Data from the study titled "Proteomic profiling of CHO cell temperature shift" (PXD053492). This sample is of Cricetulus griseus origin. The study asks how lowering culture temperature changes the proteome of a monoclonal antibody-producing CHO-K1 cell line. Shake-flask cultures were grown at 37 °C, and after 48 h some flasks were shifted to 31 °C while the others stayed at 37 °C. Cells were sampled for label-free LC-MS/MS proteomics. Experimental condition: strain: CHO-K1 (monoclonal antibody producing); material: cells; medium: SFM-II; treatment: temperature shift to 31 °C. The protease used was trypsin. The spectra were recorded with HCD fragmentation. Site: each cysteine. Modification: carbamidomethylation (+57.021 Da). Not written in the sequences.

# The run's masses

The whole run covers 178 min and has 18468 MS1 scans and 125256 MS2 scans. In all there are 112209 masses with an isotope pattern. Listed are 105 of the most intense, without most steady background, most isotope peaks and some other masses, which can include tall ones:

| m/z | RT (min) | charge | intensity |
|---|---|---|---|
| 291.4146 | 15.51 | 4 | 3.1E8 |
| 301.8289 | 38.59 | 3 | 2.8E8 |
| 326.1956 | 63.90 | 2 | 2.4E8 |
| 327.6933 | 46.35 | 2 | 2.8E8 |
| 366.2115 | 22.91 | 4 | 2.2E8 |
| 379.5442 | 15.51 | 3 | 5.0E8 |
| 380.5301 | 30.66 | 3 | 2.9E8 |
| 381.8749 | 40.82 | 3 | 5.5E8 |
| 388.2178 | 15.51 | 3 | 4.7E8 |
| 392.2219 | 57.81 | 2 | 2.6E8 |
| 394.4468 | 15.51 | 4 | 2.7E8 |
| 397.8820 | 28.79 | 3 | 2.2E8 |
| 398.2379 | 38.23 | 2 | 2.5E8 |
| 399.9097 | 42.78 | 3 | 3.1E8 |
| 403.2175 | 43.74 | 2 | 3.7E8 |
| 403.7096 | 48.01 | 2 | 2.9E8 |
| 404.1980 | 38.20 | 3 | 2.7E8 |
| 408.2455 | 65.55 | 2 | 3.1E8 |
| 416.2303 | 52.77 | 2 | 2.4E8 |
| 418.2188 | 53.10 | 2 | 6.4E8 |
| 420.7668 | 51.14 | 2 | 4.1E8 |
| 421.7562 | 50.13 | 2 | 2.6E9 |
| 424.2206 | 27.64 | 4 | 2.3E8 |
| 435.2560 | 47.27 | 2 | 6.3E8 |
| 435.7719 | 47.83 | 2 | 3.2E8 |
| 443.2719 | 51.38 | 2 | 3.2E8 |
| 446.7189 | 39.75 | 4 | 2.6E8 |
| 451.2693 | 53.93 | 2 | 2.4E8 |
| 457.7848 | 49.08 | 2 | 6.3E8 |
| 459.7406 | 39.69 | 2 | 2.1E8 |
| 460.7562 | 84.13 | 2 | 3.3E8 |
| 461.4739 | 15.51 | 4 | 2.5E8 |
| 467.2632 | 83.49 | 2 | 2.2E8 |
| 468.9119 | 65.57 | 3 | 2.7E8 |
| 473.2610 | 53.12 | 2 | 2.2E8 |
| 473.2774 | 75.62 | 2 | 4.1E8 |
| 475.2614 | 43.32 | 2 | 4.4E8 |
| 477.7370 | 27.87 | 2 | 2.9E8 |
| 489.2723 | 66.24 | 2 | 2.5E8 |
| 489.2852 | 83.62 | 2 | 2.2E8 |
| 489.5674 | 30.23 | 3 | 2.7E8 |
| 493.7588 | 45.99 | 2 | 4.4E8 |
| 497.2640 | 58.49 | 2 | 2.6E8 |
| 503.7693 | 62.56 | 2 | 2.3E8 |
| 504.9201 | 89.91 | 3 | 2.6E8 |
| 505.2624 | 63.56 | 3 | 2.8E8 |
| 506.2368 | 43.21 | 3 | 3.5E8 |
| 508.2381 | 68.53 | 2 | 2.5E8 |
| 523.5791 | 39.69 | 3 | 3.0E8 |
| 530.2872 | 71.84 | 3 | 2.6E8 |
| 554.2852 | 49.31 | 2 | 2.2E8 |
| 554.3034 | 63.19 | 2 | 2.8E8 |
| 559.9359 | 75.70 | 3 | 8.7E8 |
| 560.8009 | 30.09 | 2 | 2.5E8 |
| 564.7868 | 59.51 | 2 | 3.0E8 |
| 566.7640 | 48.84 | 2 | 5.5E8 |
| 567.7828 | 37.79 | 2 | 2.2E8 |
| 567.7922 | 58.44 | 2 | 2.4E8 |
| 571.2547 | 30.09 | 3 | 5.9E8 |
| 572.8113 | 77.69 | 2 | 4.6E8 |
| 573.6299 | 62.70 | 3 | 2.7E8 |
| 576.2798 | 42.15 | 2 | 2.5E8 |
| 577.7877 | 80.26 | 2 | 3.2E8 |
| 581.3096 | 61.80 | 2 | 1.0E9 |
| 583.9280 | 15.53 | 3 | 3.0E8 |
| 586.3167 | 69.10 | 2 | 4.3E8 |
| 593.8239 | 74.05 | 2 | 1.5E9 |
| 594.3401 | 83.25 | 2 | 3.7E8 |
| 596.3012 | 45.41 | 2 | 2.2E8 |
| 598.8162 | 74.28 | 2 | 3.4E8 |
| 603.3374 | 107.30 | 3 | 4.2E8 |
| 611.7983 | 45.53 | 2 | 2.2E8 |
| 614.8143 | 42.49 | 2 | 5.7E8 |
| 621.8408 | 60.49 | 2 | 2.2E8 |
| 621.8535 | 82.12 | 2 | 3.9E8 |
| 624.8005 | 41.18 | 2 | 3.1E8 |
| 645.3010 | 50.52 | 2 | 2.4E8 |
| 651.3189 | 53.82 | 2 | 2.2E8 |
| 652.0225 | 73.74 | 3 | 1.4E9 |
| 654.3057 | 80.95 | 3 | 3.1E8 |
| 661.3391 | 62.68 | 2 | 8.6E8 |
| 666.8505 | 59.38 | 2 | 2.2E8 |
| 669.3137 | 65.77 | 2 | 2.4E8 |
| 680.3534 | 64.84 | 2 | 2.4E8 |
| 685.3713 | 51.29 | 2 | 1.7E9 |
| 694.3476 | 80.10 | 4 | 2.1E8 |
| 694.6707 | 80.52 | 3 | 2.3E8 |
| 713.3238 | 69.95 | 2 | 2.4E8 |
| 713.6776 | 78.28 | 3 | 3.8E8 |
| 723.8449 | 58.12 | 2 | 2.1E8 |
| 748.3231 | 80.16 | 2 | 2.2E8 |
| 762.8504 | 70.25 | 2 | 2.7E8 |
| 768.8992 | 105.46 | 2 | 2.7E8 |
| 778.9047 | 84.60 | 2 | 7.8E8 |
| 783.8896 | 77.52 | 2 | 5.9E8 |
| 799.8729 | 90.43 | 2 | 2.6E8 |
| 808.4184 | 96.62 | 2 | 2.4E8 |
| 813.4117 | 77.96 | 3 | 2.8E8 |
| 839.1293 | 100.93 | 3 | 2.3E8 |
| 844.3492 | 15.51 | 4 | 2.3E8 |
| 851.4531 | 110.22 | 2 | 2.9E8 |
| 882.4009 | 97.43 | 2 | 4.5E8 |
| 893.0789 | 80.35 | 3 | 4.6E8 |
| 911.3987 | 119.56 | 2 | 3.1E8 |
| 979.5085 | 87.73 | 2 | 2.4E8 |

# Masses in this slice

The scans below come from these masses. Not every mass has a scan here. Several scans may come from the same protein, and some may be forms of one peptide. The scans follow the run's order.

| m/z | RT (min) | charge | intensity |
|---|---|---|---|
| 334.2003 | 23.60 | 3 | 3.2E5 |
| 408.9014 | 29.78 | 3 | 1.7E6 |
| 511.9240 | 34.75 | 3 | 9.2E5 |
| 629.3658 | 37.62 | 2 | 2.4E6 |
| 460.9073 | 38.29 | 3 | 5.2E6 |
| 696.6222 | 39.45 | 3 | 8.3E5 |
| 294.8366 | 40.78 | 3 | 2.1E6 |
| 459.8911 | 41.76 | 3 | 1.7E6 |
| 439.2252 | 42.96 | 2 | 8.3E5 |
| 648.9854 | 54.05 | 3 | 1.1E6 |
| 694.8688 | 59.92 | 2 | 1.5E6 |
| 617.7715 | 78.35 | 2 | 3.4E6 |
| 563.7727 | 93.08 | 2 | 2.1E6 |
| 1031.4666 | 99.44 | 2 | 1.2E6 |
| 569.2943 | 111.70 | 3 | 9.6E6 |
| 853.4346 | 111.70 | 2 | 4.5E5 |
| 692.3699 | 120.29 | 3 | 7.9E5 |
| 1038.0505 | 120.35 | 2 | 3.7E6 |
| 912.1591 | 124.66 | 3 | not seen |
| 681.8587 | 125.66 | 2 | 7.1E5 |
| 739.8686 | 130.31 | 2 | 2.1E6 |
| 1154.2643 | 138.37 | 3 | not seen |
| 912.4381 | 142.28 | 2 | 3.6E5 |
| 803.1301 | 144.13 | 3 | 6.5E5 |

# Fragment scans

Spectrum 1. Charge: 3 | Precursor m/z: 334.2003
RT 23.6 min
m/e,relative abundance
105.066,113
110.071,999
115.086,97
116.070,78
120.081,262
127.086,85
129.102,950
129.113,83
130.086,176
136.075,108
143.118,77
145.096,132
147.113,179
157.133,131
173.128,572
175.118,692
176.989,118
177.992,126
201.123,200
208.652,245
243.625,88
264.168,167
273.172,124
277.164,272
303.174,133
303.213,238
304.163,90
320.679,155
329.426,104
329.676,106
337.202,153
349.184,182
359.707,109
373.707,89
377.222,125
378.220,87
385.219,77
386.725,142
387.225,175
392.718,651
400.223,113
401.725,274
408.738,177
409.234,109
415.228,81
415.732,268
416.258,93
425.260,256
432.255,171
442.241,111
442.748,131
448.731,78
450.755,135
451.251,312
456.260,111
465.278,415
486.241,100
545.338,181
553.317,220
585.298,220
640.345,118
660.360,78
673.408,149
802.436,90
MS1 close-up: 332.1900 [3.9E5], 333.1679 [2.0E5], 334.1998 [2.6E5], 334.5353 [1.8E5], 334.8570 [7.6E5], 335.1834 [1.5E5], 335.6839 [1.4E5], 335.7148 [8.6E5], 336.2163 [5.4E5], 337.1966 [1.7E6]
Likeliest peptide: ALRDELKR
Chance of being right: 99%
Peaks accounted for: y1 (175.12); y2 (303.21); y3^2 (208.65); y4 (545.34); y4^2 (273.17); y5 (660.36); y6^2 (408.74); y7^2 (465.28); b4 (456.26); b5 (585.30); y4-H2O^2 (264.17); y6-NH3^2 (400.22); a2 (157.13); internal LRD (385.22); imm. R (129.11)

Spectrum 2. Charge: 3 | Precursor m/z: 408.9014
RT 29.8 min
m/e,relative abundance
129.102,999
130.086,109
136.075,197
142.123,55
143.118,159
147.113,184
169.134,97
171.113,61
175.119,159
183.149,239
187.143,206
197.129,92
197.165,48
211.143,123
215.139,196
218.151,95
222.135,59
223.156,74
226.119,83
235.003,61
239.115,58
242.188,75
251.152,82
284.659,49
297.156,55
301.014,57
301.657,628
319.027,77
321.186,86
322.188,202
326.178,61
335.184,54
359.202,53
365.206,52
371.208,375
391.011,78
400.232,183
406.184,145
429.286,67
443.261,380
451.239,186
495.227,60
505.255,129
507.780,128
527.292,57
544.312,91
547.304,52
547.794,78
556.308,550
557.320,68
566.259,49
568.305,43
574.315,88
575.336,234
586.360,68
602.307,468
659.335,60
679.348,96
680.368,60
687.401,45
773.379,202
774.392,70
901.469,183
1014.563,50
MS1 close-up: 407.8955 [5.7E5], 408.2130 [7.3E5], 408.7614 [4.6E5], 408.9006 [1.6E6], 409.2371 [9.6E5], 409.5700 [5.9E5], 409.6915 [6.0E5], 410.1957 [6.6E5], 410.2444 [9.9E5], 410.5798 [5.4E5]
Likeliest peptide: LPLKNDTPQAK
Chance of being right: 99%
Peaks accounted for: y1 (147.11); y2 (218.15); y4 (443.26); y4^2 (222.14); y5 (544.31); y6 (659.34); y7 (773.38); y8 (901.47); y8^2 (451.24); y9 (1014.56); y9^2 (507.78); y10^2 (556.31); y10^3 (371.21); b2 (211.14); y1-H2O (129.10); y1-NH3 (130.09); y10-H2O^2 (547.30); y10-NH3^2 (547.79); a2 (183.15); internal PQA (297.16); internal PLKND (568.31)

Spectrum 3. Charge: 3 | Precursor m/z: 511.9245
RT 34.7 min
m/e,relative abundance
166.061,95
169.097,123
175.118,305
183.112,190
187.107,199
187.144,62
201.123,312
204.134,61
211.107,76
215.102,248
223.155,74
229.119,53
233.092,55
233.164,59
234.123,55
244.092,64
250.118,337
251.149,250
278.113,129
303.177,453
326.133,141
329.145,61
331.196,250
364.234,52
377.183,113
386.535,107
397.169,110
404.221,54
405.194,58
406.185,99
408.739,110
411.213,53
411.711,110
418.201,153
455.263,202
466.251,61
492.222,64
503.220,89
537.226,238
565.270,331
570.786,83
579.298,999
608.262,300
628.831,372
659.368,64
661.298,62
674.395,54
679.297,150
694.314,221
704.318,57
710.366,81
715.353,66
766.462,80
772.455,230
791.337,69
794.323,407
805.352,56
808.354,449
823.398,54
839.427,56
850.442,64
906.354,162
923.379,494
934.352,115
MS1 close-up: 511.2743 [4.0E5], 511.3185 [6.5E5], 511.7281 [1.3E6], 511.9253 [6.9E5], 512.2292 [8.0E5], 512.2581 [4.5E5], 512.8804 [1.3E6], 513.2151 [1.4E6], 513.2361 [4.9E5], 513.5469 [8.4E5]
Likeliest peptide: NYVPEDEDLKRR
Chance of being right: 99%
Peaks accounted for: y1 (175.12); y6^2 (408.74); y7^2 (466.25); y9^2 (579.30); y9^3 (386.54); y10^2 (628.83); y11^2 (710.37); b2 (278.11); b3 (377.18); y9-NH3^2 (570.79); a2 (250.12)
Probably mixed in: VDNEFDQR, charge 2, m/z 511.72; its peaks: b2 (215.10); y2 (303.18); b3 (329.15); y3 (418.20); y4 (565.27); y5 (694.31); y6 (808.35); y7 (923.38)

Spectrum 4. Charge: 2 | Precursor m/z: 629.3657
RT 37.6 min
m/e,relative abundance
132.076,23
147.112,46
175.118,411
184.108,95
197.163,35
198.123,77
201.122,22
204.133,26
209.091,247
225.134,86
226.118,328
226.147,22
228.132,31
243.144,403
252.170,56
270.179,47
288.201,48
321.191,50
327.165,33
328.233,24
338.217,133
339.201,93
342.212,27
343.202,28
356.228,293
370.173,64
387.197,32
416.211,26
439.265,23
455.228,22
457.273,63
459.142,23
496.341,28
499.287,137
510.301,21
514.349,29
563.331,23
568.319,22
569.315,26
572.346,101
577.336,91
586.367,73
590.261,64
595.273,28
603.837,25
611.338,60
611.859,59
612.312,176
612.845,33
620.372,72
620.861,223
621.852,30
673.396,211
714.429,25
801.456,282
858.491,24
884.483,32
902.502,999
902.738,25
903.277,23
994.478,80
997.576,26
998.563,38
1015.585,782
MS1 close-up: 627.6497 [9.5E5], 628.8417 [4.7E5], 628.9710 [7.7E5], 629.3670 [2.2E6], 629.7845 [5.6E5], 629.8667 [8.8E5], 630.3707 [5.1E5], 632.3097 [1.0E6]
Likeliest peptide: NKLTQSNAILR
Chance of being right: 50%
Other candidates: NKITQSNAILR, 50%
Leucine and isoleucine cannot be told apart here.
Fragments explained for the leading candidate: y1 (175.12); y2 (288.20); y5 (586.37); y6 (673.40); y7 (801.46); y8 (902.50); y9 (1015.59); y10^2 (572.35); b2 (243.14); b3 (356.23); b4 (457.27); y9-H2O (997.58); y9-NH3 (998.56); y9-H2O^2 (499.29); b2-H2O (225.13); b2-NH3 (226.12); b3-H2O (338.22); b3-NH3 (339.20); b4-H2O (439.27); a3 (328.23)

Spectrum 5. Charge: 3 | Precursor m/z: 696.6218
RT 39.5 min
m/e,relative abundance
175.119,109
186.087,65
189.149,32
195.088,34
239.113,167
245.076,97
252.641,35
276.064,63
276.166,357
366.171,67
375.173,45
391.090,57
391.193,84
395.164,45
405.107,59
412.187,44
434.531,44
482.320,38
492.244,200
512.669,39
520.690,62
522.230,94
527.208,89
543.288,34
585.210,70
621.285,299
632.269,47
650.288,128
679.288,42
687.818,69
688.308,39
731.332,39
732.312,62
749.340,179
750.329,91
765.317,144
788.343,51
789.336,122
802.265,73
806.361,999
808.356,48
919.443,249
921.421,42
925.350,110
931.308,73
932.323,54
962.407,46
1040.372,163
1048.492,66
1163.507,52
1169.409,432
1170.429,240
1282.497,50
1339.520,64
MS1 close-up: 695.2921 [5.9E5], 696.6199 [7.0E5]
Likeliest peptide: HTPGEQDCDELGQETDTR
Chance of being right: 99%
Peaks accounted for: y1 (175.12); y2 (276.17); y3 (391.19); y4 (492.24); y5 (621.29); y6 (749.34); y6^2 (375.17); y7 (806.36); y8 (919.44); y9 (1048.49); y10 (1163.51); b2 (239.11); b5 (522.23); b6 (650.29); b7 (765.32); b8 (925.35); b9 (1040.37); b9^2 (520.69); b10 (1169.41); b10^2 (585.21); b11 (1282.50); b12 (1339.52); y6-H2O (731.33); y6-NH3 (732.31); y6-H2O^2 (366.17); y7-NH3 (789.34); internal GQ (186.09); internal DE (245.08); internal DC (276.06); internal DCD (391.09); internal CDE (405.11); internal PGEQD (527.21)

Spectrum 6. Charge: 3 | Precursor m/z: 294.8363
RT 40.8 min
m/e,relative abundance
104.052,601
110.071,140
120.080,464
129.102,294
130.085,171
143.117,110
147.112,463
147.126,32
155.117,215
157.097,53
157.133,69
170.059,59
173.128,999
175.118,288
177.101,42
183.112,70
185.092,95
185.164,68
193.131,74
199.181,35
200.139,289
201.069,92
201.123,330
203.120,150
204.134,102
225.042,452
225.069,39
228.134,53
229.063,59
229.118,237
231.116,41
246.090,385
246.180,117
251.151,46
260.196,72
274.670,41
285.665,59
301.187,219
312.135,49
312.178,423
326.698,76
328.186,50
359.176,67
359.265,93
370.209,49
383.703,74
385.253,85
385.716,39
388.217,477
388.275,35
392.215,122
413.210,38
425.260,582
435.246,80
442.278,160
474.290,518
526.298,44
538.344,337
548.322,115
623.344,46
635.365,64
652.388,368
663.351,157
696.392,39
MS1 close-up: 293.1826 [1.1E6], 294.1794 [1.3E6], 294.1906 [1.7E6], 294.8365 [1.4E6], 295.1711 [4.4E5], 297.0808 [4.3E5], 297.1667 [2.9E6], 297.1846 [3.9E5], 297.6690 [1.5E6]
Likeliest peptide: VMNILHR
Chance of being right: 99%
Peaks accounted for: y1 (175.12); y2 (312.18); y3 (425.26); y4 (538.34); y5 (652.39); y5^2 (326.70); y6^2 (392.22); b2 (231.12); y5-NH3 (635.37); y6-NH3^2 (383.70); a2 (203.12); internal MNI (359.18); imm. M (104.05); imm. H (110.07)

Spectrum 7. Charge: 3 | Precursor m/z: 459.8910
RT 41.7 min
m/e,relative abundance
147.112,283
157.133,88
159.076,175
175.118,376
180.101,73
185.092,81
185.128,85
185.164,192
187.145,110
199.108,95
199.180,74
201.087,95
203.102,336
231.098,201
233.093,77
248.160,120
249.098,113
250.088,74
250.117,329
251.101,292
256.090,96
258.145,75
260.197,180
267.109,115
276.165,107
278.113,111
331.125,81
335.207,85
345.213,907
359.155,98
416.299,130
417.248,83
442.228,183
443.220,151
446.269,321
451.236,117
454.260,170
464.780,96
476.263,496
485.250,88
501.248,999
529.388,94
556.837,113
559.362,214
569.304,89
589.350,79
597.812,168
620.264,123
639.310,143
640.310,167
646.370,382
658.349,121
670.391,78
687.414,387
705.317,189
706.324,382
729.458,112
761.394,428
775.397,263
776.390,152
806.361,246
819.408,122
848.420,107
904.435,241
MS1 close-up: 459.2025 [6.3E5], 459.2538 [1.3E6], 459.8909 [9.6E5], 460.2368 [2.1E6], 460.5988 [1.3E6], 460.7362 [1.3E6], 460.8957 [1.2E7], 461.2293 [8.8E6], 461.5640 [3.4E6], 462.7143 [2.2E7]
Compared with scan 3, the neutral mass is about 156.10 Da lighter. The peaks in common include scan 3's b2 and y1. Moved by the same mass, divided by the ion's charge: scan 3's y9^2 to 501.25 (y8^2 here).
Likeliest peptide: NYVPEDEDLKR
Chance of being right: 99%
Peaks accounted for: y1 (175.12); y3 (416.30); y6 (775.40); y7 (904.44); y8^2 (501.25); b2 (278.11); a2 (250.12)

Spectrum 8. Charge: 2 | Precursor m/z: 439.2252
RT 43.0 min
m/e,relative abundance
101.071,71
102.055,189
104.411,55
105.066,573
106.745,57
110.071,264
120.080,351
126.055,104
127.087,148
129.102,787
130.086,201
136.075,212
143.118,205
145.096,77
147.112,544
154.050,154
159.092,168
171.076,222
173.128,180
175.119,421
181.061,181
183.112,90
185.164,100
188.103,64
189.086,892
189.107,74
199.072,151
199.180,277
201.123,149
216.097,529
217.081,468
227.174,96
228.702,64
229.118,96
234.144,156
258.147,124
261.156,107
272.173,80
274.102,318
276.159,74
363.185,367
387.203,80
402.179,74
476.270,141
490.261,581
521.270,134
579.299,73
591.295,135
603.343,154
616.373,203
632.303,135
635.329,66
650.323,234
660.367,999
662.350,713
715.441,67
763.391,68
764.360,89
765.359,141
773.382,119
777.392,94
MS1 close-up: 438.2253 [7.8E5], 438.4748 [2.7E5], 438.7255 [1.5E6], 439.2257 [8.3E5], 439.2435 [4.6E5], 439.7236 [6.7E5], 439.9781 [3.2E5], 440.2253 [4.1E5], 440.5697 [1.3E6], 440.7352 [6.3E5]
Likeliest peptide: SQWLSEK
Chance of being right: 99%
Peaks accounted for: y1 (147.11); y2 (276.16); y3 (363.19); y4 (476.27); y5 (662.35); b2 (216.10); b3 (402.18); y1-H2O (129.10); y1-NH3 (130.09); y2-H2O (258.15); y6-NH3 (773.38); b2-NH3 (199.07); a2 (188.10); internal WLS (387.20); imm. Q (101.07); imm. E (102.06); imm. W (159.09)
Probably mixed in: SEGISLDR, charge 2, m/z 438.72; its peaks: y1 (175.12); b2 (217.08); b3 (274.10); y4 (490.26); y5 (603.34); y6 (660.37)

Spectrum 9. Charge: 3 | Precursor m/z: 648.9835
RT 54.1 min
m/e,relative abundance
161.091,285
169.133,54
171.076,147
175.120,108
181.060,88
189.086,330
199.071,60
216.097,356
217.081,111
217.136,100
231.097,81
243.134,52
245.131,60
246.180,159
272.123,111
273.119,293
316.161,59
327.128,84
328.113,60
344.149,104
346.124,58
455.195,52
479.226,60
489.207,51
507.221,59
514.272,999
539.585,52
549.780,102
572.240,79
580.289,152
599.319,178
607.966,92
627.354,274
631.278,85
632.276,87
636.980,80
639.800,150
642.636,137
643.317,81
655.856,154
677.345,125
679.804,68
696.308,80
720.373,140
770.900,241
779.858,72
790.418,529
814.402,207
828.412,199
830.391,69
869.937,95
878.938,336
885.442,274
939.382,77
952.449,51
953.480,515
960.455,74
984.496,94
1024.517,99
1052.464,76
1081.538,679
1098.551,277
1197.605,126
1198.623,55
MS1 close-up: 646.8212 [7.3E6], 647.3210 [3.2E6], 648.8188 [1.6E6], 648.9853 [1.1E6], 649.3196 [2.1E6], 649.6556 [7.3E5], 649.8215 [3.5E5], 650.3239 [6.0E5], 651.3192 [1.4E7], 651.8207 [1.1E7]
Likeliest peptide: STTDTELVNVAHSNTEVK
Chance of being right: 99%
Peaks accounted for: y2 (246.18); y6 (677.35); y7 (814.40); y8 (885.44); y9 (984.50); y10 (1098.55); y10^2 (549.78); y11 (1197.61); y11^2 (599.32); y12^2 (655.86); y13^2 (720.37); y14^2 (770.90); y15^2 (828.41); y16^2 (878.94); b2 (189.09); y16-H2O^2 (869.94); b2-H2O (171.08); b3-H2O (272.12); a2 (161.09); p-NH3^3 (643.32); internal TD-H2O (199.07); internal NT (216.10); internal TD (217.08); internal TE (231.10); internal EL (243.13); internal DTE-H2O (328.11); internal DTE (346.12)

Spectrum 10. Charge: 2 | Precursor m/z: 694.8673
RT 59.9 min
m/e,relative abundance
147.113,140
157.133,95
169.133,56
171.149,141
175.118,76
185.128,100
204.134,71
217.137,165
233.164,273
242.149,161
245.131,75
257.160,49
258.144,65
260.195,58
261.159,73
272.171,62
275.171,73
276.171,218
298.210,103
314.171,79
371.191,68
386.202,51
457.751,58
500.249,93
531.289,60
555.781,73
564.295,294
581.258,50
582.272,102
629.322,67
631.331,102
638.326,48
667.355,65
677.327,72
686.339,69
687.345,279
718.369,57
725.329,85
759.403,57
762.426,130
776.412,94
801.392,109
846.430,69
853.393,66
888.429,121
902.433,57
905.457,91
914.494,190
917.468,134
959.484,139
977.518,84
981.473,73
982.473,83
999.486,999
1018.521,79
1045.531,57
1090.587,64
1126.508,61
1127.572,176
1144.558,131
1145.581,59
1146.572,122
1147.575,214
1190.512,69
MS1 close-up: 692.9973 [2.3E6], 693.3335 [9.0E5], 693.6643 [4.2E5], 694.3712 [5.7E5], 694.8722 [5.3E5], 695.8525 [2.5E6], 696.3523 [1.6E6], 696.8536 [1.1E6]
Likeliest peptide: IQELETSLQEAK
Chance of being right: 95%
Peaks accounted for: y1 (147.11); y7 (776.41); y8 (905.46); y10 (1147.58); y11^2 (638.33); b2 (242.15); b3 (371.19); b7 (801.39); b8 (914.49); y7-NH3 (759.40); y8-NH3 (888.43); y11-H2O^2 (629.32)

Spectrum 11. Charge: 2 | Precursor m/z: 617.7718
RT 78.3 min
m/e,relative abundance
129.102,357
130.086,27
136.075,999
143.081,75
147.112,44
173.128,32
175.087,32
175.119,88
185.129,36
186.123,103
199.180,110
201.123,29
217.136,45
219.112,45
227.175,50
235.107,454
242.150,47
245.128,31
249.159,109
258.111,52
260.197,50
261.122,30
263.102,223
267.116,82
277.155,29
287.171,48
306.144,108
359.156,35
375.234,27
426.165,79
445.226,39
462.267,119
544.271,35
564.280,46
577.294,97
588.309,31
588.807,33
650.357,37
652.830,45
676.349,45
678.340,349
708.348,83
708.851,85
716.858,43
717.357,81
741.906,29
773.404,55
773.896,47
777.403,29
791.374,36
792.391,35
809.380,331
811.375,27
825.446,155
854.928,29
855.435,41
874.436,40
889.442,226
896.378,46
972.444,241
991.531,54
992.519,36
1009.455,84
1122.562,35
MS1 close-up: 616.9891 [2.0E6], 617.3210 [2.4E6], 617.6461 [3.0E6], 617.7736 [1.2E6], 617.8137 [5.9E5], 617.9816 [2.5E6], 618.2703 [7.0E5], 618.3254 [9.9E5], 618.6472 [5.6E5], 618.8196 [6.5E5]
Likeliest peptide: DFYMTDSISR
Chance of being right: 99%
Peaks accounted for: y1 (175.12); y3 (375.23); y4 (462.27); y5 (577.29); y6 (678.34); y7 (809.38); y8 (972.44); b2 (263.10); b3 (426.17); y7-H2O (791.37); a2 (235.11); internal SI-CO (173.13); internal SI (201.12); imm. Y (136.08)

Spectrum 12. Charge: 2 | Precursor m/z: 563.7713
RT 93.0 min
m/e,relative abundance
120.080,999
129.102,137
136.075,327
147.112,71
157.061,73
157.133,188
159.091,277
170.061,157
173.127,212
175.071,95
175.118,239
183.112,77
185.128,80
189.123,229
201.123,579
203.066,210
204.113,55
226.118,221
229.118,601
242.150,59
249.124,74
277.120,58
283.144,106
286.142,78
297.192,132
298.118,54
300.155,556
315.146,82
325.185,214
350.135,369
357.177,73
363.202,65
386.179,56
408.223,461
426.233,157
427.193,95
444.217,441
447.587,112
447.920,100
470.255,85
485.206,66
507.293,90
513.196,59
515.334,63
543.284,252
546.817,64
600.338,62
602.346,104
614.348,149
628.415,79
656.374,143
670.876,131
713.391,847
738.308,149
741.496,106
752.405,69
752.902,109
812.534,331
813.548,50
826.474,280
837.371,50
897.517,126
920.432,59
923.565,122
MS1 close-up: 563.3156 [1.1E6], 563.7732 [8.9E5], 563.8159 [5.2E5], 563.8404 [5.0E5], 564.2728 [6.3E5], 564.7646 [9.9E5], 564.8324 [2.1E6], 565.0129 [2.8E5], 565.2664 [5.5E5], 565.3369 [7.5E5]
Likeliest peptide: none found

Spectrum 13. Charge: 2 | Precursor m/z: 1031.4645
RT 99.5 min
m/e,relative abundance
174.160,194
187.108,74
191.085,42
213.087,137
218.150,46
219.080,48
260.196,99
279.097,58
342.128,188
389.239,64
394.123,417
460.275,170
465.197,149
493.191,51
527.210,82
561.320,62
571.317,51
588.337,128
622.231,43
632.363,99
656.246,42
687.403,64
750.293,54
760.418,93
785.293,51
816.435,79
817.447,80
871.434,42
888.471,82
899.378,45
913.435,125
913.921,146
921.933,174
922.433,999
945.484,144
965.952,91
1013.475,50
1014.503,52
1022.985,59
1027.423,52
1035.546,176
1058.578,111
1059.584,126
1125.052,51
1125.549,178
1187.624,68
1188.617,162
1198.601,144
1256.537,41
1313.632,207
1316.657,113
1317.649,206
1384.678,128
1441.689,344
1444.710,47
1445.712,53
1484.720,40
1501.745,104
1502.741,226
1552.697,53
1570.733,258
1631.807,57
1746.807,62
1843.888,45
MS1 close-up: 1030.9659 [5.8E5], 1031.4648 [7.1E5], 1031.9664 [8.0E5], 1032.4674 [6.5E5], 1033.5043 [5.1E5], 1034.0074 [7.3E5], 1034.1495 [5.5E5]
Likeliest peptide: YDDVEGANYFQQATELAK
Chance of being right: 99%
Peaks accounted for: y2 (218.15); y4 (460.28); y5 (561.32); y6 (632.36); y7 (760.42); y8 (888.47); y9 (1035.55); y10 (1198.60); b2 (279.10); b3 (394.12); b4 (493.19); b5 (622.23); b7 (750.29); y14-NH3 (1552.70); a4 (465.20)
Probably mixed in: MSPDEGQEELEEVQAELK, charge 2, m/z 1030.97; its peaks: b2 (219.08); y2 (260.20); y3 (389.24); y5 (588.34); y6 (687.40); y8 (945.48); y11 (1316.66); y12 (1444.71)

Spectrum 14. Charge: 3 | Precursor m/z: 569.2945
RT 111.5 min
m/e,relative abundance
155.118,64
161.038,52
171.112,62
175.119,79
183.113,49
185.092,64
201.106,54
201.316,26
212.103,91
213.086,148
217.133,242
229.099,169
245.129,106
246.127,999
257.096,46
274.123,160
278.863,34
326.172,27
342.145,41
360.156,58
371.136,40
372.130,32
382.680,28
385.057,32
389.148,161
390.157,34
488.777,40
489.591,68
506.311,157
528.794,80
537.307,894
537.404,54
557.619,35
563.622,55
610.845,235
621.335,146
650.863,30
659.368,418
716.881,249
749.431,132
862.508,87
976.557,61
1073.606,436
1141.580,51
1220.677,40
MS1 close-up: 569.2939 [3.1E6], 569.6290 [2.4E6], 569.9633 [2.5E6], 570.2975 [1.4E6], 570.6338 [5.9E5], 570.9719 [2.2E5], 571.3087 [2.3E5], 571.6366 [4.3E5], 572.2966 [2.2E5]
Likeliest peptide: CLDPFPNLKDFLAR
Chance of being right: 99%
Peaks accounted for: y1 (175.12); y4 (506.31); y5 (621.34); y6 (749.43); y7 (862.51); y8 (976.56); y8^2 (488.78); y9 (1073.61); y9^2 (537.31); y10 (1220.68); y10^2 (610.85); y11^2 (659.37); y12^2 (716.88); b2 (274.12); b3 (389.15); y9-NH3^2 (528.79); y11-NH3^2 (650.86); b3-H2O (371.14); a2 (246.13); p-NH3^3 (563.62); internal DP-CO (185.09); internal PN (212.10); internal DP (213.09); internal PF-CO (217.13); internal PF (245.13); internal LDP (326.17); internal DPF (360.16)

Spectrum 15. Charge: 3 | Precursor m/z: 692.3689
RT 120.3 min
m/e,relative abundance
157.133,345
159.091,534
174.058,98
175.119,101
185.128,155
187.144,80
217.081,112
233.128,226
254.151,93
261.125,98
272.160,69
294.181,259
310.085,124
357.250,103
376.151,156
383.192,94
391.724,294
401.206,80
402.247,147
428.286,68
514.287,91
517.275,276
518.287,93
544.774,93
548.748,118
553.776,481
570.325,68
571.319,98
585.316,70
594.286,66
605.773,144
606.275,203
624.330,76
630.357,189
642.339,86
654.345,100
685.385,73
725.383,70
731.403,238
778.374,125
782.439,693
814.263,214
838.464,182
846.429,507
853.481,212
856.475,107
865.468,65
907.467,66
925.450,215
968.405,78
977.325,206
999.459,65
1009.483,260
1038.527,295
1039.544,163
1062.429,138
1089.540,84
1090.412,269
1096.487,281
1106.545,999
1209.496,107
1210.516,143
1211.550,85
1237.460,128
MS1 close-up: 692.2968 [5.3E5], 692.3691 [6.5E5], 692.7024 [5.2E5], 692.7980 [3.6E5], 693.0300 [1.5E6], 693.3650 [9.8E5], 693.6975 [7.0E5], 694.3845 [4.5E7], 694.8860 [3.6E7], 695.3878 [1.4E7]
Likeliest peptide: ALSEIAGLTLPYDTLDQVR
Chance of being right: 99%
Peaks accounted for: y1 (175.12); y3 (402.25); y4 (517.28); y5 (630.36); y6 (731.40); y7 (846.43); y9 (1106.55); y9^2 (553.78); b2 (185.13); b3 (272.16); b4 (401.21); b5 (514.29); b7 (642.34); b9 (856.48); y9-H2O^2 (544.77); b3-H2O (254.15); b4-H2O (383.19); b7-H2O (624.33); b9-H2O (838.46); a2 (157.13); internal SE (217.08); internal PY-CO (233.13); internal PY (261.13); internal PYD (376.15)

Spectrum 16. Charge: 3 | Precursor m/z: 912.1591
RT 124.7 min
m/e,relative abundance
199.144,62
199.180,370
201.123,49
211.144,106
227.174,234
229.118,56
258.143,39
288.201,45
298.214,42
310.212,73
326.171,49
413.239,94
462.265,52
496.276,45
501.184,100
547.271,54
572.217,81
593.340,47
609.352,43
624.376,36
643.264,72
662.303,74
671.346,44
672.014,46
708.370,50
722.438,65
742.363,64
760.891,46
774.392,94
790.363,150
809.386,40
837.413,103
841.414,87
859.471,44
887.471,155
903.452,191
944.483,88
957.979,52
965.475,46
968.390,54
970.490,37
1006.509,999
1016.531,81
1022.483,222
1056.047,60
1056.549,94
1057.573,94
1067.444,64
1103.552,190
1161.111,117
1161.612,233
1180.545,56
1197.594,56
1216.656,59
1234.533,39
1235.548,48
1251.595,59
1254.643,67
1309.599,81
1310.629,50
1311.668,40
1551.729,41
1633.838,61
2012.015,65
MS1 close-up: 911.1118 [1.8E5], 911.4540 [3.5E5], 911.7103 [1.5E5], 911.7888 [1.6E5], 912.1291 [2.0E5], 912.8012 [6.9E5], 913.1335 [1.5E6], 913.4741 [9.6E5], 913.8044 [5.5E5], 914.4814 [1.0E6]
Likeliest peptide: LLADPLVPPQLTIKDFYMTDSISR as its M+1 isotope
Chance of being right: 90%
Peaks accounted for: y4 (462.27); y7 (809.39); y10 (1234.53); y16^2 (957.98); y17 (2012.02); y17^2 (1006.51); y18^2 (1056.05); y20^2 (1161.11); b2 (227.17); b3 (298.21); b4 (413.24); b7 (722.44); a2 (199.18); internal PLV (310.21); internal DPL (326.17); y18^2 13C (1056.55); y20^2 13C (1161.61)

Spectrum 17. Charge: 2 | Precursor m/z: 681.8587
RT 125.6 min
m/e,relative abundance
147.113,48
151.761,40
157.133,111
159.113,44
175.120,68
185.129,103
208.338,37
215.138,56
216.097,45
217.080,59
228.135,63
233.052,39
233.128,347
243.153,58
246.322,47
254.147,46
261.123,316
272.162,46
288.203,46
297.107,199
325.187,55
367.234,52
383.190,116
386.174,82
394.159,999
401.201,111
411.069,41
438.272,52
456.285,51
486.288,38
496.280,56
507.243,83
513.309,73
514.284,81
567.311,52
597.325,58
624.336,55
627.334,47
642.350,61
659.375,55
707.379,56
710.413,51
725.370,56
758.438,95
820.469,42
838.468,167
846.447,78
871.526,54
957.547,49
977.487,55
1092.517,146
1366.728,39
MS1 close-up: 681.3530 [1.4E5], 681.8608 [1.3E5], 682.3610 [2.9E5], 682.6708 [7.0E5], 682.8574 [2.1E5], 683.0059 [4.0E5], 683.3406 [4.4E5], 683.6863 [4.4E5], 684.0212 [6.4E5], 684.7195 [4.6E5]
Relative to scan 15, this peptide measures about 712.38 Da lighter. Recurring here: that scan's b2, b3, b4, b5 and b7. Shifted by that mass: scan 15's y9 to 394.16 (y3 here).
Likeliest peptide: ALSEIAGLTLPYD
Chance of being right: 99%
Peaks accounted for: y2 (297.11); y3 (394.16); y4 (507.24); b2 (185.13); b3 (272.16); b4 (401.20); b5 (514.28); b7 (642.35); b3-H2O (254.15); b4-H2O (383.19); b5-H2O (496.28); b6-H2O (567.31); b7-H2O (624.34); b9-H2O (838.47); a2 (157.13); a5 (486.29); internal LT (215.14); internal SE (217.08); internal PY-CO (233.13); internal PY (261.12)

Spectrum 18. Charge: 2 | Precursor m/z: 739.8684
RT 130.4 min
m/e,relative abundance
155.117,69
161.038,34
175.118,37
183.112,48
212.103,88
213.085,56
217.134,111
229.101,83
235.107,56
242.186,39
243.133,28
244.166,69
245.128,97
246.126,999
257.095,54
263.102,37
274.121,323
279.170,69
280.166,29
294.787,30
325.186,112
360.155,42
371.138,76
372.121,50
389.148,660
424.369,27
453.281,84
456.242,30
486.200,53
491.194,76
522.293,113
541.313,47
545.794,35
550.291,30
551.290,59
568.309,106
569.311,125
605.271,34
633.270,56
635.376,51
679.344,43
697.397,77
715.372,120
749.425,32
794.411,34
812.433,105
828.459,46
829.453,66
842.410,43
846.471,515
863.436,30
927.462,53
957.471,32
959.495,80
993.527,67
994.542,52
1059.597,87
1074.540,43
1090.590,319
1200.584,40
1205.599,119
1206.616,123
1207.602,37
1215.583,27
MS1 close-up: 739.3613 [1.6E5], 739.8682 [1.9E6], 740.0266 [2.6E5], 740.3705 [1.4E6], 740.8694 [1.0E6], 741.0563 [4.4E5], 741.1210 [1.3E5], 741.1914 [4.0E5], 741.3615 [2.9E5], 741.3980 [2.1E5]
Relative to scan 14, the neutral mass is about 227.14 Da lighter. Shared peaks include that scan's b2 and b3. Shifted by that mass: that scan's y4 to 279.17 (y2 here), y6 to 522.29 (y4 here), y7 to 635.38 (y5 here), y8 to 749.43 (y6 here), y9 to 846.47 (y7 here).
Likeliest peptide: CLDPFPNLKDFL
Chance of being right: 99%
Peaks accounted for: y2 (279.17); y4 (522.29); y5 (635.38); y6 (749.43); y7 (846.47); y8 (993.53); y9 (1090.59); y9^2 (545.79); b2 (274.12); b3 (389.15); b4 (486.20); b5 (633.27); b10 (1200.58); y7-H2O (828.46); y7-NH3 (829.45); b3-H2O (371.14); a2 (246.13); a5 (605.27); internal PN (212.10); internal DP (213.09); internal PF-CO (217.13); internal DF-CO (235.11); internal LK (242.19); internal PF (245.13); internal DF (263.10); internal PNL (325.19); internal DPF (360.16); internal PNLK (453.28); internal PNLKD (568.31); internal PFPNL (569.31); internal PNLKDF (715.37)

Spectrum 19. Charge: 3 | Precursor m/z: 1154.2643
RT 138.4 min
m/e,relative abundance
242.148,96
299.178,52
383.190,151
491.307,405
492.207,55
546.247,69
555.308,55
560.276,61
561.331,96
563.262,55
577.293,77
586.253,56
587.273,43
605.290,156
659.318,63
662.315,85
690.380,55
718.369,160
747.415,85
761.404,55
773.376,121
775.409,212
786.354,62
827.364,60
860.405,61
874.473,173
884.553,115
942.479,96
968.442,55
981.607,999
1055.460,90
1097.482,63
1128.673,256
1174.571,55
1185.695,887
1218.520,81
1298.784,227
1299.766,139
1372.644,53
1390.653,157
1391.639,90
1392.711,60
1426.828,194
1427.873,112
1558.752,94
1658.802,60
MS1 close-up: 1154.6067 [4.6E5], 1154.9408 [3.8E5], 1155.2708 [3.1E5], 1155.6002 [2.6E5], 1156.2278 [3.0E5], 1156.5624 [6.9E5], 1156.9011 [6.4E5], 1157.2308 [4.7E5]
Likeliest peptide: LYAEGAIGPSTNESPGIDYVQIGFPPLLSIVSR
Chance of being right: 90%
Peaks accounted for: y5 (561.33); y8 (884.55); y9 (981.61); y9^2 (491.31); y10 (1128.67); y11 (1185.70); y12 (1298.78); y13 (1426.83); b6 (605.29); b7 (718.37); b12 (1174.57); b14 (1390.65); b14-H2O (1372.64); a6 (577.29); a7 (690.38); internal QI (242.15); internal PGID (383.19)

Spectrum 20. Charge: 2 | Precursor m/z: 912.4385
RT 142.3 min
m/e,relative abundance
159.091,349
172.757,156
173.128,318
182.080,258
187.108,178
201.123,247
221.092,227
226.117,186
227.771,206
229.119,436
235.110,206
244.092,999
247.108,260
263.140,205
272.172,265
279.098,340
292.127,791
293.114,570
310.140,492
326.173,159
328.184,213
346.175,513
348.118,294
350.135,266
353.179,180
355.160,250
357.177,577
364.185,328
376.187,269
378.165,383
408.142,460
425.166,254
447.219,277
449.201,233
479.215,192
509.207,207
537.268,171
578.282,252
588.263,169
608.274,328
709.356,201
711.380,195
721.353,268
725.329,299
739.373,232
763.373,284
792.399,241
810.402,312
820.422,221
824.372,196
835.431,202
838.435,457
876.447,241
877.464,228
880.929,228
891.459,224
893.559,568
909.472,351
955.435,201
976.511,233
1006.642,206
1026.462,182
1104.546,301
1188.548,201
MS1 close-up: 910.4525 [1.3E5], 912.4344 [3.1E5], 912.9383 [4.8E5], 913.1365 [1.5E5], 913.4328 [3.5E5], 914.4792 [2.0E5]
Likeliest peptide: VTYVDFLAYDVLDQY
Chance of being right: 99%
Peaks accounted for: y1 (182.08); y2 (310.14); y3 (425.17); b2 (201.12); b3 (364.19); b5 (578.28); b7 (838.44); b8 (909.47); y2-H2O (292.13); y2-NH3 (293.11); y3-NH3 (408.14); b3-H2O (346.18); b7-H2O (820.42); b8-H2O (891.46); a2 (173.13); internal DVL (328.18); internal AYD (350.14); internal LDQ (357.18); internal DFL (376.19); internal YVD (378.17); internal AYDV (449.20); internal TYVD (479.22)

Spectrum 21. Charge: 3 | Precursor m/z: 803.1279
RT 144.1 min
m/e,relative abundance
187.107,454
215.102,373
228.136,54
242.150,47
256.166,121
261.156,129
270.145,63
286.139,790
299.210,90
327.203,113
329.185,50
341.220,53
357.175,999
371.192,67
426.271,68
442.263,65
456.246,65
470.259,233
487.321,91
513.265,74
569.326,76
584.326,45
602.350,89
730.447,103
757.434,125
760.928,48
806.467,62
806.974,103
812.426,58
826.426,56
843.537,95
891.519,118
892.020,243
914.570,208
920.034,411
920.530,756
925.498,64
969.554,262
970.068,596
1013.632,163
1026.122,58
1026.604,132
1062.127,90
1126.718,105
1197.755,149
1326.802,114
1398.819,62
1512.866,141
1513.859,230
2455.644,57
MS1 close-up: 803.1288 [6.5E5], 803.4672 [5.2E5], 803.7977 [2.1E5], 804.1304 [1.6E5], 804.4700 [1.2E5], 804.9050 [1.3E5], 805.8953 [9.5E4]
Likeliest peptide: DVAAIVGGLVDAEALVALKDLLNK
Chance of being right: 99%
Peaks accounted for: y2 (261.16); y4 (487.32); y5 (602.35); y6 (730.45); y7 (843.54); y8 (914.57); y9 (1013.63); y10 (1126.72); y11 (1197.76); y12 (1326.80); y14 (1512.87); y15^2 (806.47); y17^2 (891.52); y18^2 (920.03); y19^2 (969.55); y20^2 (1026.12); b2 (215.10); b3 (286.14); b4 (357.18); b5 (470.26); b6 (569.33); a2 (187.11); a5 (442.26); internal LN (228.14); internal VAA (242.15); internal AAI (256.17); internal IVGG (327.20); internal LLN (341.22); internal DLLN (456.25); y15^2 13C (806.97); y17^2 13C (892.02); y18^2 13C (920.53); y14 13C (1513.86)

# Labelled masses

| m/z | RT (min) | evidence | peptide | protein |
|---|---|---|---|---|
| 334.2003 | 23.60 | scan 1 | ALRDELKR | Cenpe |
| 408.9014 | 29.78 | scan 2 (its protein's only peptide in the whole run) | LPLKNDTPQAK | Zcchc9 (rests on one peptide) |
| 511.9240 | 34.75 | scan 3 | NYVPEDEDLKRR | Ccdc12 |
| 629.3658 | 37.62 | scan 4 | NKLTQSNAILR (I or L uncertain) | Glutathione S-transferase Mu 4 (A0A061IJC4) |
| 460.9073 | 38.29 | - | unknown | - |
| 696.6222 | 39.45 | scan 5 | HTPGEQDCDELGQETDTR | Chtf8 |
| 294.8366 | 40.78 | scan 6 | VMNILHR | Ndufs1 |
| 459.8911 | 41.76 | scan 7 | NYVPEDEDLKR | Ccdc12 |
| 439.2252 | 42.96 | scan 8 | SQWLSEK | Glutathione S-transferase Mu 4 (A0A061IJC4) |
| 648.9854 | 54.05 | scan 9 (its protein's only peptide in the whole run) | STTDTELVNVAHSNTEVK | Cdk12 (rests on one peptide) |
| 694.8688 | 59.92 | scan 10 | IQELETSLQEAK | Cenpe |
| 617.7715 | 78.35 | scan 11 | DFYMTDSISR | Ndufs1 |
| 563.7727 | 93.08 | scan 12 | unknown | - |
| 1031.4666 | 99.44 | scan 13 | YDDVEGANYFQQATELAK | Ndufs1 |
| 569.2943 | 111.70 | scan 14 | CLDPFPNLKDFLAR | Glutathione S-transferase Mu 4 (A0A061IJC4) |
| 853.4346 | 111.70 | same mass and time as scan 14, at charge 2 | CLDPFPNLKDFLAR | Glutathione S-transferase Mu 4 (A0A061IJC4) |
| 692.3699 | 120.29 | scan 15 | ALSEIAGLTLPYDTLDQVR | Ndufs1 |
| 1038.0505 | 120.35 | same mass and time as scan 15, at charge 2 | ALSEIAGLTLPYDTLDQVR | Ndufs1 |
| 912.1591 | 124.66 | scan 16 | LLADPLVPPQLTIKDFYMTDSISR as its M+1 isotope | Ndufs1 |
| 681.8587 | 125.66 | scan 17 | ALSEIAGLTLPYD | Ndufs1 |
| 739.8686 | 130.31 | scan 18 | CLDPFPNLKDFL | Glutathione S-transferase Mu 4 (A0A061IJC4) |
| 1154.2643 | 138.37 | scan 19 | LYAEGAIGPSTNESPGIDYVQIGFPPLLSIVSR | Gemin2 |
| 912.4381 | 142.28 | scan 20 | VTYVDFLAYDVLDQY | Glutathione S-transferase Mu 4 (A0A061IJC4) |
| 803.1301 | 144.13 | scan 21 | DVAAIVGGLVDAEALVALKDLLNK | Ndufs1 |

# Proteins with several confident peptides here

- Scans 1 and 10: 2 peptides of Centromere-associated protein E (Cenpe, A0A9J7FAF1). These scans cover residues 1093-1100 and 2248-2259 of its 2571 residues.
- Scans 3 and 7: 2 peptides of Coiled-coil domain containing 12 (Ccdc12, G3HKS3). These scans cover residues 61-72 of its 166 residues.
- Scans 4, 8, 14, 18 and 20: 5 peptides of Glutathione S-transferase Mu 4 (H671_1g2857, A0A061IJC4). These scans cover residues 44-50, 68-78, 411-425 and 432-445 of its 764 residues.
- Scans 6, 11, 13, 15, 16, 17 and 21: 7 peptides of NADH-ubiquinone oxidoreductase 75 kDa subunit, mitochondrial (Ndufs1, G3HDL7). These scans cover residues 337-360, 512-518, 625-643, 656-673 and 679-702 of its 727 residues.